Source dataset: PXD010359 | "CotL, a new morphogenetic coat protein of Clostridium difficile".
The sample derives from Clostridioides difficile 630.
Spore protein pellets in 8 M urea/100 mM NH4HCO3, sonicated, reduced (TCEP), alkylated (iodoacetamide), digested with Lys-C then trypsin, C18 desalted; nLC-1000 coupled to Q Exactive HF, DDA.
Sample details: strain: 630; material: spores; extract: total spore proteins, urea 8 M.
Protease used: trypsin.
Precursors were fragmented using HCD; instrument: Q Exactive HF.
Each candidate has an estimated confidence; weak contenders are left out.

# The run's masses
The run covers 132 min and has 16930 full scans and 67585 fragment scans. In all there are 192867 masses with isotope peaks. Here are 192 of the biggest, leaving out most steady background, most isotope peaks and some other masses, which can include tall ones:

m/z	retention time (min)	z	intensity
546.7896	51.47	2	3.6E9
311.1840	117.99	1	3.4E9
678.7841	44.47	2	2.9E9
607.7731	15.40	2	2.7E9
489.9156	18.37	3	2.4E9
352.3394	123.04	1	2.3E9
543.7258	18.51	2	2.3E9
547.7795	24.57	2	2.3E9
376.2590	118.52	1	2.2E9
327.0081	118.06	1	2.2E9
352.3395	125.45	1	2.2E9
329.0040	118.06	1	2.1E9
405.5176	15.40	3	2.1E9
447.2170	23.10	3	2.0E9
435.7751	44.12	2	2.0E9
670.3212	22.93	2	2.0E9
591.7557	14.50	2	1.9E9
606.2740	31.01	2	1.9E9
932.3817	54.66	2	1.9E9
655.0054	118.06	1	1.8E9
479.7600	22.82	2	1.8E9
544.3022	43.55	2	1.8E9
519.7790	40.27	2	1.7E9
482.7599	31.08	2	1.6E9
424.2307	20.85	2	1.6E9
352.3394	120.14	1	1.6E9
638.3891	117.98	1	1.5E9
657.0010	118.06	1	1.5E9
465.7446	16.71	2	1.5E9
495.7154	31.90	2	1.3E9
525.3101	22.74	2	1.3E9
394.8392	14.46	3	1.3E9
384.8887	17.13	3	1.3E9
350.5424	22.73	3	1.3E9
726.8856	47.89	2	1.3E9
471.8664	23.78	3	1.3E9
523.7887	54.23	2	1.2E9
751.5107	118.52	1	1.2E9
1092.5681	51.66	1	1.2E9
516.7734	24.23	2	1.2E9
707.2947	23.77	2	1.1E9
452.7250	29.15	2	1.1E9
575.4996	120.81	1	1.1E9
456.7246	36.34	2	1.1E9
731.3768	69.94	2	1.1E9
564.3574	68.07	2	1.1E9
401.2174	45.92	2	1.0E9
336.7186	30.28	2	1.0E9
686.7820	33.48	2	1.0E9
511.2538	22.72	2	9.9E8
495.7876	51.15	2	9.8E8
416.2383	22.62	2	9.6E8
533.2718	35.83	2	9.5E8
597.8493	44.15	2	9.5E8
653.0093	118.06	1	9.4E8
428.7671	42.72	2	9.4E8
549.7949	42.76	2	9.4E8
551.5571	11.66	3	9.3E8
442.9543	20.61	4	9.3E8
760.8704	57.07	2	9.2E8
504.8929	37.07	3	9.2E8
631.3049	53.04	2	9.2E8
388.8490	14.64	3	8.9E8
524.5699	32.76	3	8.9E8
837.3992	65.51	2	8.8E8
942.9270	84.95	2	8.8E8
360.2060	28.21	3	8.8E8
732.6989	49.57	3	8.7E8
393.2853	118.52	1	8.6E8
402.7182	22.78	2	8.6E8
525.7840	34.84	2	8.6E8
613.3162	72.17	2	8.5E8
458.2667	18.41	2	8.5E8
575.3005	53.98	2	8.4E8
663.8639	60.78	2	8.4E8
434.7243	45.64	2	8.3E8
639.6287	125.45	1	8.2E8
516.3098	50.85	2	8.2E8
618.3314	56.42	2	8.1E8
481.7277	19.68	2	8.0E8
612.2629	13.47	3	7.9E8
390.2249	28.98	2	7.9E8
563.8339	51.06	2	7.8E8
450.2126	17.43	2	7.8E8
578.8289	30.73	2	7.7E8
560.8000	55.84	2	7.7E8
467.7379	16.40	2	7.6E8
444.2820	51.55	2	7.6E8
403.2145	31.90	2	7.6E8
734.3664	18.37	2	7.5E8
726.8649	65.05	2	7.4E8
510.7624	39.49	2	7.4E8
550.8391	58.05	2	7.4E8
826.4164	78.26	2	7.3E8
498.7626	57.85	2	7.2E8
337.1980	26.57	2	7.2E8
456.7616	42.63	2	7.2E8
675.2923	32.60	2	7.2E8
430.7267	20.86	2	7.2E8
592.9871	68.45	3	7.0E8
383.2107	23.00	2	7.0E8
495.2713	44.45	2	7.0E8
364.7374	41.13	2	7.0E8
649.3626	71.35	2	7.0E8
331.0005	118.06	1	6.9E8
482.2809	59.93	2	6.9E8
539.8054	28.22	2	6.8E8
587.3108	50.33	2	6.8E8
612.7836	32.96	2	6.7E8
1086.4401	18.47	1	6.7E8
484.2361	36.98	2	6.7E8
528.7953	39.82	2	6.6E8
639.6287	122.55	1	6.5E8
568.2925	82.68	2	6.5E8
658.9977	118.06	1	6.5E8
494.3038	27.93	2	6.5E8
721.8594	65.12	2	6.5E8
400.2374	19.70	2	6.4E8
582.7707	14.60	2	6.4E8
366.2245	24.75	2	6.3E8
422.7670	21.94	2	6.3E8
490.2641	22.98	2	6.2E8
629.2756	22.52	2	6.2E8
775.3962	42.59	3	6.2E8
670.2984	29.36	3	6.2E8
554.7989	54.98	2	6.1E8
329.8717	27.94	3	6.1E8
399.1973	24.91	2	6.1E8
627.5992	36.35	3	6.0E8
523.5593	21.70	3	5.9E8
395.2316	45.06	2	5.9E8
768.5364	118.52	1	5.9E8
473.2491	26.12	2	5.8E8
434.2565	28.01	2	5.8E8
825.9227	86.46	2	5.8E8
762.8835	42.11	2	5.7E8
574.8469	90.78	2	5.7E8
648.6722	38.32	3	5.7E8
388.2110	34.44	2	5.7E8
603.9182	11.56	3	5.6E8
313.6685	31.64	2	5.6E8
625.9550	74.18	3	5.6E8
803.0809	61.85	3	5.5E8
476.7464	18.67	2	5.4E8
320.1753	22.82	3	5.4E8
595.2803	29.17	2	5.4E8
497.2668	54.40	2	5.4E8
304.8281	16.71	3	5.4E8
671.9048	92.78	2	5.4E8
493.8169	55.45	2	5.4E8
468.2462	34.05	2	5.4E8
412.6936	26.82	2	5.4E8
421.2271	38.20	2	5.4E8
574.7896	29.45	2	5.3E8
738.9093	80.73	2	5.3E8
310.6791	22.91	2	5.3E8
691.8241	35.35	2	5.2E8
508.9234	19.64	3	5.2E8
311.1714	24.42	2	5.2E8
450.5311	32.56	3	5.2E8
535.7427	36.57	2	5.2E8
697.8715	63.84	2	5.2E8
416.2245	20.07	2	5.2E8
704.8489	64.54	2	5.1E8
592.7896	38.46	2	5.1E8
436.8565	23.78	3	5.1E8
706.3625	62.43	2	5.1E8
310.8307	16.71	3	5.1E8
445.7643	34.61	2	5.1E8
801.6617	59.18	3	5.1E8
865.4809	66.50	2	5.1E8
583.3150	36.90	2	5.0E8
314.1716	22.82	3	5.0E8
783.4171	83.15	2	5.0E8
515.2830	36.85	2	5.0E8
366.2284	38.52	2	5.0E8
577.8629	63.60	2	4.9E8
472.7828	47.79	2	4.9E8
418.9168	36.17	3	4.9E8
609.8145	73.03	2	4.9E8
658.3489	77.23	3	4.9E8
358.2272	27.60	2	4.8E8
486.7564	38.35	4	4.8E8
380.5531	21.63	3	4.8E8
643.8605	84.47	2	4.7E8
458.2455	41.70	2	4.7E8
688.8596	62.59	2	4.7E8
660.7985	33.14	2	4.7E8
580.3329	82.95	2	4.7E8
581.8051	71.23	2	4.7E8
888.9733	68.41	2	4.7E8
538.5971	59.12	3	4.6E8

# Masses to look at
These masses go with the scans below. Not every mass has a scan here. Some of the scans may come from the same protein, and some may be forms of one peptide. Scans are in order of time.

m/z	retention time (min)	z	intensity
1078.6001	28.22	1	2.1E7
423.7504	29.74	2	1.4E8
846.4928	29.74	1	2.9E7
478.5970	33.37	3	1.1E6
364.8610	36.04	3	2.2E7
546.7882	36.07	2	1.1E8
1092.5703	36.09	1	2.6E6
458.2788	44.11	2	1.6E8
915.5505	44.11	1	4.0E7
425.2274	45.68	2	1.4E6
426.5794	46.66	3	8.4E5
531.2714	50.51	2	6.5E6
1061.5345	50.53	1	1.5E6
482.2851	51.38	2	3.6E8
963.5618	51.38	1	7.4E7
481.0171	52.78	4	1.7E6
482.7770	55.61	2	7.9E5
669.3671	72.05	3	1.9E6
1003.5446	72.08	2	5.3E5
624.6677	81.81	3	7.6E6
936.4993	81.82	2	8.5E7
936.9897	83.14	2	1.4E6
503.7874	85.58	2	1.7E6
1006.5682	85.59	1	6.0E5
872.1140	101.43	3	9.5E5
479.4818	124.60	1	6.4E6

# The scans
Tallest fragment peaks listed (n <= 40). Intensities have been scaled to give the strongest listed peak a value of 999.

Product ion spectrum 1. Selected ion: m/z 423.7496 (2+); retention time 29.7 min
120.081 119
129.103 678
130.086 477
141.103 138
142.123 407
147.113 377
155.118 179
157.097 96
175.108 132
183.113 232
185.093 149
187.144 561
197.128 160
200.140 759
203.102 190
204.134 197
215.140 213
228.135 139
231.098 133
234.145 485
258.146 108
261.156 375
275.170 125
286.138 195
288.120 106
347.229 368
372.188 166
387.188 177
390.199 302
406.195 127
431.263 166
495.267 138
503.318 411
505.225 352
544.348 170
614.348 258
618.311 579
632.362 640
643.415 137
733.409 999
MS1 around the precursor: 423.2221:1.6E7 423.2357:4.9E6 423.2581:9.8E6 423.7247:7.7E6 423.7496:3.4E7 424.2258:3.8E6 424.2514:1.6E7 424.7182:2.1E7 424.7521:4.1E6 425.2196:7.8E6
Proposed peptide: ITEGVLSK, very high, 99%
From: Elongation factor G (EF-G) (fusA1, Q18CA6)
Fragment assignments: y1 = 147.113 | y2 = 234.145 | y3 = 347.229 | y5 = 503.318 | y6 = 632.362 | y7 = 733.409 | b2 = 215.140 | y1-18 = 129.103 | y1-17 = 130.086 | y6-18 = 614.348 | b2-18 = 197.128 | a2 = 187.144 | internal GV = 157.097 | internal TE-28 = 203.102 | internal TE = 231.098 | internal EGV = 286.138 | internal TEG = 288.120 | internal TEGV = 387.188

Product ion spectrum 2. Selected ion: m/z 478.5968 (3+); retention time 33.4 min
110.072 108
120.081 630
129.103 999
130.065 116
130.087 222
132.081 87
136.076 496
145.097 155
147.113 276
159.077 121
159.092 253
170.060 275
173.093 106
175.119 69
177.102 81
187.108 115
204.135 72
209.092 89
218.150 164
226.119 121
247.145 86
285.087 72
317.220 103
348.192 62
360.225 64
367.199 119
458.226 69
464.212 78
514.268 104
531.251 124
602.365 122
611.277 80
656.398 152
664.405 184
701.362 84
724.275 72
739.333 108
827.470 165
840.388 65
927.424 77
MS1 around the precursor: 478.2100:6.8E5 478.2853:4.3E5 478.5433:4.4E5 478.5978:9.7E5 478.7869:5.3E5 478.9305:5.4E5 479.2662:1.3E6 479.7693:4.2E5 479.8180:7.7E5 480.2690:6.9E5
Proposed peptide: DKDVFNINKNVK, high, 90%
From: Elongation factor G (EF-G) (fusA1, Q18CA6)
Fragment assignments: y1 = 147.113 | y3 = 360.225 | y5 = 602.365 | b4 = 458.226 | y1-18 = 129.103 | y1-17 = 130.087 | b2-18 = 226.119 | Imm-F = 120.081

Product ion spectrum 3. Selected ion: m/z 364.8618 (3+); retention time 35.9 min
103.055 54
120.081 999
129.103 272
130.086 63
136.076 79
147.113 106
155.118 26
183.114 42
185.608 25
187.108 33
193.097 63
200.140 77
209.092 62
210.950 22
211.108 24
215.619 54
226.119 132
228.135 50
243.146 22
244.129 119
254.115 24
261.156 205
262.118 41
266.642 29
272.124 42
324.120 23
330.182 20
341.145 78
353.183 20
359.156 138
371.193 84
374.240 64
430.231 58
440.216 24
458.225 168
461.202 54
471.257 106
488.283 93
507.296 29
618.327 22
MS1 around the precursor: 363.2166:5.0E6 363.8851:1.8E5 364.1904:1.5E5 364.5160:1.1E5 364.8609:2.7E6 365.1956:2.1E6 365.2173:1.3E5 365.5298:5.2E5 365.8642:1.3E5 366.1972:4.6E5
Compared with scan 2, this peptide measures about 341.20 Da lighter. Shared peaks include that scan's b4 and y1. Shifted by that mass: that scan's y5 to 261.156 (y2 here).
Proposed peptide: DKDVFNINK, very high, 99%
From: Elongation factor G (EF-G) (fusA1, Q18CA6)
Fragment assignments: y1 = 147.113 | y2 = 261.156 | y3 = 374.240 | y4 = 488.283 | b2 = 244.129 | b3 = 359.156 | b4 = 458.225 | y1-18 = 129.103 | y1-17 = 130.086 | y2-18 = 243.146 | y4-17 = 471.257 | y5-17 = 618.327 | b2-18 = 226.119 | b3-18 = 341.145 | b4-18 = 440.216 | a4 = 430.231 | internal NI-28 = 200.140 | internal NI = 228.135 | internal FN = 262.118 | Imm-F = 120.081

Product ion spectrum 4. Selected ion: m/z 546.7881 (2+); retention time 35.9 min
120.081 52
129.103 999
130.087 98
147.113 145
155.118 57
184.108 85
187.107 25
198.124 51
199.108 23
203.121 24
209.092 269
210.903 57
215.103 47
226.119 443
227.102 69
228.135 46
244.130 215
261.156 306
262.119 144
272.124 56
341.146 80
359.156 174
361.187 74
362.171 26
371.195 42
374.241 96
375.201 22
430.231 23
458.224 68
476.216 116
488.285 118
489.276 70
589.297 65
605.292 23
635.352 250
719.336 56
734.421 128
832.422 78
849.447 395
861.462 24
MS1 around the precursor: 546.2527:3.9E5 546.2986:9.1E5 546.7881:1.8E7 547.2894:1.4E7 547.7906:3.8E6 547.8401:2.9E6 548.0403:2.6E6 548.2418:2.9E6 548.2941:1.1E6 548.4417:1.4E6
The same neutral mass as scan 3, in a different charge state and at about the same time. The peaks in common include that scan's b2, b3, b4, y1, y2, y3 and y4.
Proposed peptide: DKDVFNINK, very high, 99%
From: Elongation factor G (EF-G) (fusA1, Q18CA6)
Fragment assignments: y1 = 147.113 | y2 = 261.156 | y3 = 374.241 | y4 = 488.285 | y5 = 635.352 | y6 = 734.421 | y7 = 849.447 | y8^2+ = 489.276 | b2 = 244.130 | b3 = 359.156 | b4 = 458.224 | b5 = 605.292 | b6 = 719.336 | b7 = 832.422 | y1-18 = 129.103 | y1-17 = 130.087 | b2-18 = 226.119 | b2-17 = 227.102 | b3-18 = 341.146 | a4 = 430.231 | internal DV-28 = 187.107 | internal DV = 215.103 | internal NI = 228.135 | internal FN = 262.119 | internal VFN = 361.187 | internal DVF = 362.171 | internal FNI = 375.201 | internal DVFN = 476.216 | Imm-F = 120.081

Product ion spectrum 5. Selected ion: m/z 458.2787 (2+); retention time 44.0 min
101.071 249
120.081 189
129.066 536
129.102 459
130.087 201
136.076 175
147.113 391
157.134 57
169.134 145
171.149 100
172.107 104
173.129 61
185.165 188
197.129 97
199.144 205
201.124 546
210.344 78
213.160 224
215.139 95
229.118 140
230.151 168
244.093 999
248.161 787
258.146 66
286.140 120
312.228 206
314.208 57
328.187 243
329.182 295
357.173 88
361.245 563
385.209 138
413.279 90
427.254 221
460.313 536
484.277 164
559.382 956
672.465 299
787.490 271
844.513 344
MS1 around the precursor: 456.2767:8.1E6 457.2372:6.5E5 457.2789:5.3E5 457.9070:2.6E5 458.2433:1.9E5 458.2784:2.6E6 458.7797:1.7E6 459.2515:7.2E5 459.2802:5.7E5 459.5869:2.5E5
Proposed peptide: AGDIVVITK, very high, 99%
From: Elongation factor G (EF-G) (fusA1, Q18CA6)
Fragment assignments: y1 = 147.113 | y2 = 248.161 | y3 = 361.245 | y4 = 460.313 | y5 = 559.382 | y6 = 672.465 | y7 = 787.490 | y8 = 844.513 | b2 = 129.066 | b3 = 244.093 | b4 = 357.173 | y1-18 = 129.102 | y1-17 = 130.087 | y2-18 = 230.151 | a2 = 101.071 | a4 = 329.182 | internal VV-28 = 171.149 | internal IV-28 = 185.165 | internal IT-18 = 197.129 | internal VV = 199.144 | internal DI-28 = 201.124 | internal IV = 213.160 | internal IT = 215.139 | internal DI = 229.118 | internal GDI = 286.140 | internal IVV = 312.228 | internal VIT = 314.208 | internal DIV = 328.187 | internal GDIV = 385.209 | internal VVIT = 413.279 | internal DIVV = 427.254

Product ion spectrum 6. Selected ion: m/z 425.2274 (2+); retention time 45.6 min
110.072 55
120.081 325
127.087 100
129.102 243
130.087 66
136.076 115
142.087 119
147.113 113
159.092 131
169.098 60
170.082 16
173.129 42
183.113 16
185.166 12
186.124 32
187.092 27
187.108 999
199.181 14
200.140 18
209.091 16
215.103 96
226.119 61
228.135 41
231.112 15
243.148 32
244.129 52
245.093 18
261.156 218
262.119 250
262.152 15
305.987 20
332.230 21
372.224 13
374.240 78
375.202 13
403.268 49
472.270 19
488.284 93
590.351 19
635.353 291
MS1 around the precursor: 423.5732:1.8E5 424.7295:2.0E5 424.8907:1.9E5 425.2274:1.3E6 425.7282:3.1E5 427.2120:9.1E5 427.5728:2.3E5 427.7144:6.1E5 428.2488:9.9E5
Compared with scan 4, the neutral mass is about 243.12 Da lighter. The peaks in common include that scan's y1, y2, y3, y4 and y5. Moved by the same mass: scan 4's b4 to 215.103 (b2 here).
Proposed peptide: DVFNINK, high, 90%
From: Elongation factor G (EF-G) (fusA1, Q18CA6)
Fragment assignments: y1 = 147.113 | y2 = 261.156 | y3 = 374.240 | y4 = 488.284 | y5 = 635.353 | b2 = 215.103 | y1-18 = 129.102 | y1-17 = 130.087 | y2-18 = 243.148 | y2-17 = 244.129 | a2 = 187.108 | internal NI-28 = 200.140 | internal NI = 228.135 | internal FN = 262.119 | internal FNI = 375.202 | Imm-F = 120.081

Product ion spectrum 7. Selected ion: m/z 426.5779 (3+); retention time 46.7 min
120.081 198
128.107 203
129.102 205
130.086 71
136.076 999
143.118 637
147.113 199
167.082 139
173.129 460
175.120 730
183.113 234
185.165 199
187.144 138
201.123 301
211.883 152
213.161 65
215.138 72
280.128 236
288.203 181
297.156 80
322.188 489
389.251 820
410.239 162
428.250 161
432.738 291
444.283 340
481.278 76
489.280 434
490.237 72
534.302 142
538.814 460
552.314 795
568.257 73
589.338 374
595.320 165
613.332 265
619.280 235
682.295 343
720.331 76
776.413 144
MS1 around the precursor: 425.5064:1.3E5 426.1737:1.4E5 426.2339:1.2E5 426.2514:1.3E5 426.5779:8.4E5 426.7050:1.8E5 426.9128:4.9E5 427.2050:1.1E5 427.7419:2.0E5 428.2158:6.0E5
Proposed peptide: EK(+57.02)IANIYTLR, low, 50%; or (+57.02)-EKIANIYTLR, very low, 15%; or E(+57.02)KIANIYTLR, very low, 10%
The doubt is over which residue is modified.
From: Elongation factor G (EF-G) (fusA1, Q18CA6), if the peptide is right
Fragment assignments for the leading candidate: y1 = 175.120 | y2 = 288.203 | y3 = 389.251 | y4 = 552.314 | b3 = 428.250 | b5 = 613.332 | y4-18 = 534.302 | b2-18 = 297.156 | b3-18 = 410.239 | b4-18 = 481.278 | b5-18 = 595.320 | internal TL-28 = 187.144 | internal TL = 215.138 | Imm-Y = 136.076

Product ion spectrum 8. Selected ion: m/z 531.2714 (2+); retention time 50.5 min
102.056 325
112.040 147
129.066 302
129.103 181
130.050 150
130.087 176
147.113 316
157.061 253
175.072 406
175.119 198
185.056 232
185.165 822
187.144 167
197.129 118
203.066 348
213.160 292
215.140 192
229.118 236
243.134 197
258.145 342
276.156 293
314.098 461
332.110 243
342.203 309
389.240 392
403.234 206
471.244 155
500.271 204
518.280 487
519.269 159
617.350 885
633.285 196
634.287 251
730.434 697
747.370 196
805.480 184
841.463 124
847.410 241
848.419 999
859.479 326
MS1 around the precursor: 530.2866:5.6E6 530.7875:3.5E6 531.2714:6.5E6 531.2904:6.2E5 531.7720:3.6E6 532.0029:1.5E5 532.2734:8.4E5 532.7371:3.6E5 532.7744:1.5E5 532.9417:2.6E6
Proposed peptide: N(+0.98)SELVEIEK, very high, 98%
From: Elongation factor G (EF-G) (fusA1, Q18CA6)
Fragment assignments: y1 = 147.113 | y2 = 276.156 | y3 = 389.240 | y4 = 518.280 | y5 = 617.350 | y6 = 730.434 | y7 = 859.479 | b2 = 203.066 | b3 = 332.110 | y1-18 = 129.103 | y1-17 = 130.087 | y2-18 = 258.145 | y4-18 = 500.271 | y7-18 = 841.463 | b2-18 = 185.056 | b3-18 = 314.098 | a2 = 175.072 | internal LV-28 = 185.165 | internal LV = 213.160 | internal EL-28 = 215.140 | internal VE = 229.118 | internal EL = 243.134 | internal ELV = 342.203 | internal ELVE = 471.244 | Imm-E = 102.056

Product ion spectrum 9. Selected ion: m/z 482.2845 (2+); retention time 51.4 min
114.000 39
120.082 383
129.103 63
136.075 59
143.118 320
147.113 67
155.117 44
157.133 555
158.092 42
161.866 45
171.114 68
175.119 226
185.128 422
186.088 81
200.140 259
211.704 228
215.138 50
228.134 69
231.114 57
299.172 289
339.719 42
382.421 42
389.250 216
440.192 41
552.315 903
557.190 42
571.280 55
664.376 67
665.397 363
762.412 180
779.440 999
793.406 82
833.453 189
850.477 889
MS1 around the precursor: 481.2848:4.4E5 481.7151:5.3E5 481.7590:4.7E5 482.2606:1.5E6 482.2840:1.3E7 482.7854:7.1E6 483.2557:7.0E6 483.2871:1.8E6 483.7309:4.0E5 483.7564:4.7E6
Proposed peptide: IANIYTLR, very high, 99%
From: Elongation factor G (EF-G) (fusA1, Q18CA6)
Fragment assignments: y1 = 175.119 | y3 = 389.250 | y4 = 552.315 | y5 = 665.397 | y6 = 779.440 | y7 = 850.477 | b2 = 185.128 | b3 = 299.172 | y1-17 = 158.092 | y6-17 = 762.412 | y7-17 = 833.453 | a2 = 157.133 | internal AN = 186.088 | internal NI-28 = 200.140 | internal TL = 215.138 | internal NI = 228.134 | Imm-Y = 136.075

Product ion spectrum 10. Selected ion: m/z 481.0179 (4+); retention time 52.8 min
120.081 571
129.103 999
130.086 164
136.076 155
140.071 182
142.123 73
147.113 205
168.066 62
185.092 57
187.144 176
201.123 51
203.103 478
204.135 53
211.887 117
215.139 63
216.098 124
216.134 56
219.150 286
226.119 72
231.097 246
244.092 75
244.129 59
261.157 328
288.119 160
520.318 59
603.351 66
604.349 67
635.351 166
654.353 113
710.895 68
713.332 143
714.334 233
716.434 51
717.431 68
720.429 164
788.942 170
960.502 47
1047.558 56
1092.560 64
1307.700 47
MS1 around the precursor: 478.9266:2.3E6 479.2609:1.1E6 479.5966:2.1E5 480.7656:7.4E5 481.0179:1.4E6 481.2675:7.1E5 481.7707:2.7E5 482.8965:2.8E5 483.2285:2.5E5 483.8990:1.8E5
Proposed peptide: ITEGVLSKDKDVFNINK picked at isotope +1, very high, 99%
From: Elongation factor G (EF-G) (fusA1, Q18CA6)
Fragment assignments: y1 = 147.113 | y2 = 261.157 | y5 = 635.351 | y9 = 1092.560 | y11 = 1307.700 | y11^2+ = 654.353 | y12^2+ = 710.895 | y14^2+ = 788.942 | b2 = 215.139 | y1-18 = 129.103 | y1-17 = 130.086 | y2-17 = 244.129 | a2 = 187.144 | internal TEG = 288.119 | Imm-F = 120.081

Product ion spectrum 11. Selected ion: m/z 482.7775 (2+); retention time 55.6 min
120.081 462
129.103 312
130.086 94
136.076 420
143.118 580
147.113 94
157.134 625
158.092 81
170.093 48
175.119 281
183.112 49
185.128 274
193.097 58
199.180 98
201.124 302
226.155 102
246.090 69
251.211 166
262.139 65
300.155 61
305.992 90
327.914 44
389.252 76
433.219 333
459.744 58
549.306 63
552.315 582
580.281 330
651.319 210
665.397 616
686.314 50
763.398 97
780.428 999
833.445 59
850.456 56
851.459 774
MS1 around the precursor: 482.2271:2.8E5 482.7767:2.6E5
Compared with scan 9, the neutral mass is about 0.99 Da heavier. Shared peaks include that scan's b2, y1, y3, y4 and y5. Shifted by that mass: that scan's b3 to 300.155, y6 to 780.428, y7 to 851.459.
Proposed peptide: IAN(+0.98)IYTLR, very high, 99%
From: Elongation factor G (EF-G) (fusA1, Q18CA6)
Fragment assignments: y1 = 175.119 | y3 = 389.252 | y4 = 552.315 | y5 = 665.397 | y6 = 780.428 | y7 = 851.459 | b2 = 185.128 | b3 = 300.155 | y1-17 = 158.092 | y6-17 = 763.398 | y7-18 = 833.445 | a2 = 157.134 | Imm-Y = 136.076

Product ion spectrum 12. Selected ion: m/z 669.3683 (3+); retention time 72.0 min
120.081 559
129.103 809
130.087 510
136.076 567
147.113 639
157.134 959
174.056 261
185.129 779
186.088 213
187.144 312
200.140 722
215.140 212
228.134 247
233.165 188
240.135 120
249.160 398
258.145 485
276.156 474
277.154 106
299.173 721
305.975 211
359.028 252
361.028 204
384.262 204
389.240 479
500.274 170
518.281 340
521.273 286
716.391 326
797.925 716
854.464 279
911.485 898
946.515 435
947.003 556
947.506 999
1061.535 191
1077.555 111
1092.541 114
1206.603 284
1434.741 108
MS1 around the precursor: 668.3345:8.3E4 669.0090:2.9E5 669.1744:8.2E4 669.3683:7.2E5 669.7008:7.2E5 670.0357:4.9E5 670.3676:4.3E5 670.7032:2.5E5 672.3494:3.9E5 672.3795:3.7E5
Against scan 8, this peptide measures about 944.55 Da heavier. Recurring here: that scan's y1, y2, y3 and y4.
Proposed peptide: IANIYTLRN(+0.98)SELVEIEK, high, 95%
From: Elongation factor G (EF-G) (fusA1, Q18CA6)
Fragment assignments: y1 = 147.113 | y2 = 276.156 | y3 = 389.240 | y4 = 518.281 | y8 = 946.515 | y9 = 1061.535 | y12^2+ = 716.391 | y13^2+ = 797.925 | y14^2+ = 854.464 | y15^2+ = 911.485 | y16^2+ = 947.003 | b2 = 185.129 | b3 = 299.173 | y1-18 = 129.103 | y1-17 = 130.087 | y2-18 = 258.145 | y4-18 = 500.274 | a2 = 157.134 | internal AN = 186.088 | internal TL-28 = 187.144 | internal NI-28 = 200.140 | internal TL = 215.140 | internal NI = 228.134 | internal IY-28 = 249.160 | internal IY = 277.154 | Imm-Y = 136.076 | y16^2+ iso1 = 947.506

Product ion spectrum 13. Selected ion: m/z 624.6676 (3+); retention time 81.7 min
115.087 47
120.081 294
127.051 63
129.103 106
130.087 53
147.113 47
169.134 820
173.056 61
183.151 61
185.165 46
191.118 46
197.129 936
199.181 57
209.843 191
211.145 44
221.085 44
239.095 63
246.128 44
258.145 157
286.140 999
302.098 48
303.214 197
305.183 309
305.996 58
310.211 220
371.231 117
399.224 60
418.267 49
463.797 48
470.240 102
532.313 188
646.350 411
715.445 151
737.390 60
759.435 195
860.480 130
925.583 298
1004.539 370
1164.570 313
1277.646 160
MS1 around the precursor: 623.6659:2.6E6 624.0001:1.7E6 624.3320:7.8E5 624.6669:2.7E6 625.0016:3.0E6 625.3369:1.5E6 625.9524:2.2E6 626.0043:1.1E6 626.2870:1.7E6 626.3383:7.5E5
Proposed peptide: GDIIPVIC(+57.02)GSTINNIGTK, very high, 99%
From: Elongation factor G (EF-G) (fusA1, Q18CA6)
Fragment assignments: y1 = 147.113 | y3 = 305.183 | y4 = 418.267 | y5 = 532.313 | y6 = 646.350 | y7 = 759.435 | y8 = 860.480 | y10 = 1004.539 | y11 = 1164.570 | y12 = 1277.646 | y14^2+ = 737.390 | b2 = 173.056 | b3 = 286.140 | b4 = 399.224 | y1-18 = 129.103 | y1-17 = 130.087 | a3 = 258.145 | a4 = 371.231 | internal PV-28 = 169.134 | internal IP-28 = 183.151 | internal PV = 197.129 | internal IP = 211.145 | internal IPV = 310.211 | internal PVIC(+57.02) = 470.240

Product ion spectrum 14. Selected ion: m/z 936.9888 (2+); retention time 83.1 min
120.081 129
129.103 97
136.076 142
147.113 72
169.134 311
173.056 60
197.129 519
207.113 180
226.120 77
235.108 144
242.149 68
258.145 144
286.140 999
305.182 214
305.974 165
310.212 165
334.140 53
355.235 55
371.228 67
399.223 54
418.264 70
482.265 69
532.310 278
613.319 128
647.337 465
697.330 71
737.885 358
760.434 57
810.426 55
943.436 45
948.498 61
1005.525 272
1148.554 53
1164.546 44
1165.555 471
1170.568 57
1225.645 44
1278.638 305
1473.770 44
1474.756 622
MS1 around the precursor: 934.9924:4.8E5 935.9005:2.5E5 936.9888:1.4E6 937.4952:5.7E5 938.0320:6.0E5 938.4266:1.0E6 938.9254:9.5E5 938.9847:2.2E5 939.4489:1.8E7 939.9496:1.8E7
Relative to scan 13, this peptide measures about 0.98 Da heavier. Recurring here: that scan's b2, b3, b4, y1, y3, y4 and y5. Moved by the same mass, divided by the ion's charge: scan 13's y6 to 647.337, y10 to 1005.525, y11 to 1165.555, y12 to 1278.638, y14^2+ to 737.885.
Proposed peptide: GDIIPVIC(+57.02)GSTIN(+0.98)NIGTK, high, 95%
From: Elongation factor G (EF-G) (fusA1, Q18CA6)
Fragment assignments: y1 = 147.113 | y3 = 305.182 | y4 = 418.264 | y5 = 532.310 | y6 = 647.337 | y9 = 948.498 | y10 = 1005.525 | y11 = 1165.555 | y12 = 1278.638 | y14 = 1474.756 | y14^2+ = 737.885 | b2 = 173.056 | b3 = 286.140 | b4 = 399.223 | y1-18 = 129.103 | a3 = 258.145 | a4 = 371.228 | internal PV-28 = 169.134 | internal PV = 197.129 | internal IPV = 310.212

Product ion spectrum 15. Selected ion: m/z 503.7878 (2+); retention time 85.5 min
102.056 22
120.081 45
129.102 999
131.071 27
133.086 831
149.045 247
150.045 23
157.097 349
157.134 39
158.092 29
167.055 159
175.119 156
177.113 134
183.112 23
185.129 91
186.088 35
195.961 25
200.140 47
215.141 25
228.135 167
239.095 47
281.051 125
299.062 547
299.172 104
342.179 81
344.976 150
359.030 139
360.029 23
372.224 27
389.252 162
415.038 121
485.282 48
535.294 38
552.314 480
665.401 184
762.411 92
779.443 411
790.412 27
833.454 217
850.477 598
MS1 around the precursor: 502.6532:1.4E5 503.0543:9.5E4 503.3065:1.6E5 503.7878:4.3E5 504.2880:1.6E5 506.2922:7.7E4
Against scan 9, the neutral mass is about 43.01 Da heavier. Recurring here: that scan's y1, y3, y4, y5, y6 and y7. Moved by the same mass: that scan's b2 to 228.135, b3 to 342.179.
Proposed peptide: (+43.01)-IANIYTLR, high, 85%
From: Elongation factor G (EF-G) (fusA1, Q18CA6)
Fragment assignments: y1 = 175.119 | y3 = 389.252 | y4 = 552.314 | y5 = 665.401 | y6 = 779.443 | y7 = 850.477 | b1 = 157.097 | b2 = 228.135 | b3 = 342.179 | y1-17 = 158.092 | y3-17 = 372.224 | y4-17 = 535.294 | y6-17 = 762.411 | y7-17 = 833.454 | a1 = 129.102 | a2 = 200.140 | internal AN = 186.088 | internal TL = 215.141 | internal ANI = 299.172

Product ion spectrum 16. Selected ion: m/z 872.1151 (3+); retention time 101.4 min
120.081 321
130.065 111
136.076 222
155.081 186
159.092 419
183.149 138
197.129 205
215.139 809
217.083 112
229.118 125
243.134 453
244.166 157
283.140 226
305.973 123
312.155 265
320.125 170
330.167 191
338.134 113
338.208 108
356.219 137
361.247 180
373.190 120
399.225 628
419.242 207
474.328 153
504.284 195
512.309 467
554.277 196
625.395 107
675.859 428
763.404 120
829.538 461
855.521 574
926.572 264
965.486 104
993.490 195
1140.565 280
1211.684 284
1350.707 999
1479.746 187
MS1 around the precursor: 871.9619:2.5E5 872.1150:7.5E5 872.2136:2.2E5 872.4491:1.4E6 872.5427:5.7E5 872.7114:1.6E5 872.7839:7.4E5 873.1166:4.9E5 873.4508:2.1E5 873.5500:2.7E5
Proposed peptide: EILDTISSYLEPIFTEESKPFR, high, 90%
From: Elongation factor G (EF-G) (fusA1, Q18CA6)
Fragment assignments: y3 = 419.242 | y6 = 763.404 | y8 = 993.490 | y9 = 1140.565 | y11 = 1350.707 | y11^2+ = 675.859 | y12 = 1479.746 | y16^2+ = 965.486 | b2 = 243.134 | b3 = 356.219 | b3-18 = 338.208 | b5-18 = 554.277 | a2 = 215.139 | internal DT = 217.083 | internal LD = 229.118 | internal LDT-18 = 312.155 | internal SSY-18 = 320.125 | internal LDT = 330.167 | internal SSY = 338.134 | Imm-F = 120.081 | Imm-Y = 136.076

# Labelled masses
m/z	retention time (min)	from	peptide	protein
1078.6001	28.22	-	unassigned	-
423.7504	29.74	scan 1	ITEGVLSK	fusA1
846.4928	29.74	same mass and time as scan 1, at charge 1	ITEGVLSK	fusA1
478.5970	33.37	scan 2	DKDVFNINKNVK	fusA1
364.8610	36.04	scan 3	DKDVFNINK	fusA1
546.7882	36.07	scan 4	DKDVFNINK	fusA1
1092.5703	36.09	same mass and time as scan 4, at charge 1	DKDVFNINK	fusA1
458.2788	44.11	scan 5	AGDIVVITK	fusA1
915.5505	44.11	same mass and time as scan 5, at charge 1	AGDIVVITK	fusA1
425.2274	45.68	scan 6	DVFNINK	fusA1
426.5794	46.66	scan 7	EK(+57.02)IANIYTLR (only a guess)	fusA1, if the peptide is right
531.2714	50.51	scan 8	N(+0.98)SELVEIEK	fusA1
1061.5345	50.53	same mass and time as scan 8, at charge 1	N(+0.98)SELVEIEK	fusA1
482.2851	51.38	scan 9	IANIYTLR	fusA1
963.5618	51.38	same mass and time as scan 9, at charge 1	IANIYTLR	fusA1
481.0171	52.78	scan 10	ITEGVLSKDKDVFNINK picked at isotope +1	fusA1
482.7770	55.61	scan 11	IAN(+0.98)IYTLR	fusA1
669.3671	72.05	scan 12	IANIYTLRN(+0.98)SELVEIEK	fusA1
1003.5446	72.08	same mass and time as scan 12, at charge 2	IANIYTLRN(+0.98)SELVEIEK	fusA1
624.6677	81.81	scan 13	GDIIPVIC(+57.02)GSTINNIGTK	fusA1
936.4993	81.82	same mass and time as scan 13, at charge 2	GDIIPVIC(+57.02)GSTINNIGTK	fusA1
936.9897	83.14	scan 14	GDIIPVIC(+57.02)GSTIN(+0.98)NIGTK	fusA1
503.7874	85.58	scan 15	(+43.01)-IANIYTLR	fusA1
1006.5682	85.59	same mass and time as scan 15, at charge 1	(+43.01)-IANIYTLR	fusA1
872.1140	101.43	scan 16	EILDTISSYLEPIFTEESKPFR	fusA1
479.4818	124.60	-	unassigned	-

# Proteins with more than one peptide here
- Scans 1, 2, 3, 4, 5, 6, 8, 9, 10, 11, 12, 13, 14, 15 and 16: 11 peptides of Elongation factor G (EF-G) (fusA1, Q18CA6). These scans cover residues 221-260, 280-299, 302-318 and 321-329 of its 642 residues. Scan 7 may belong here too.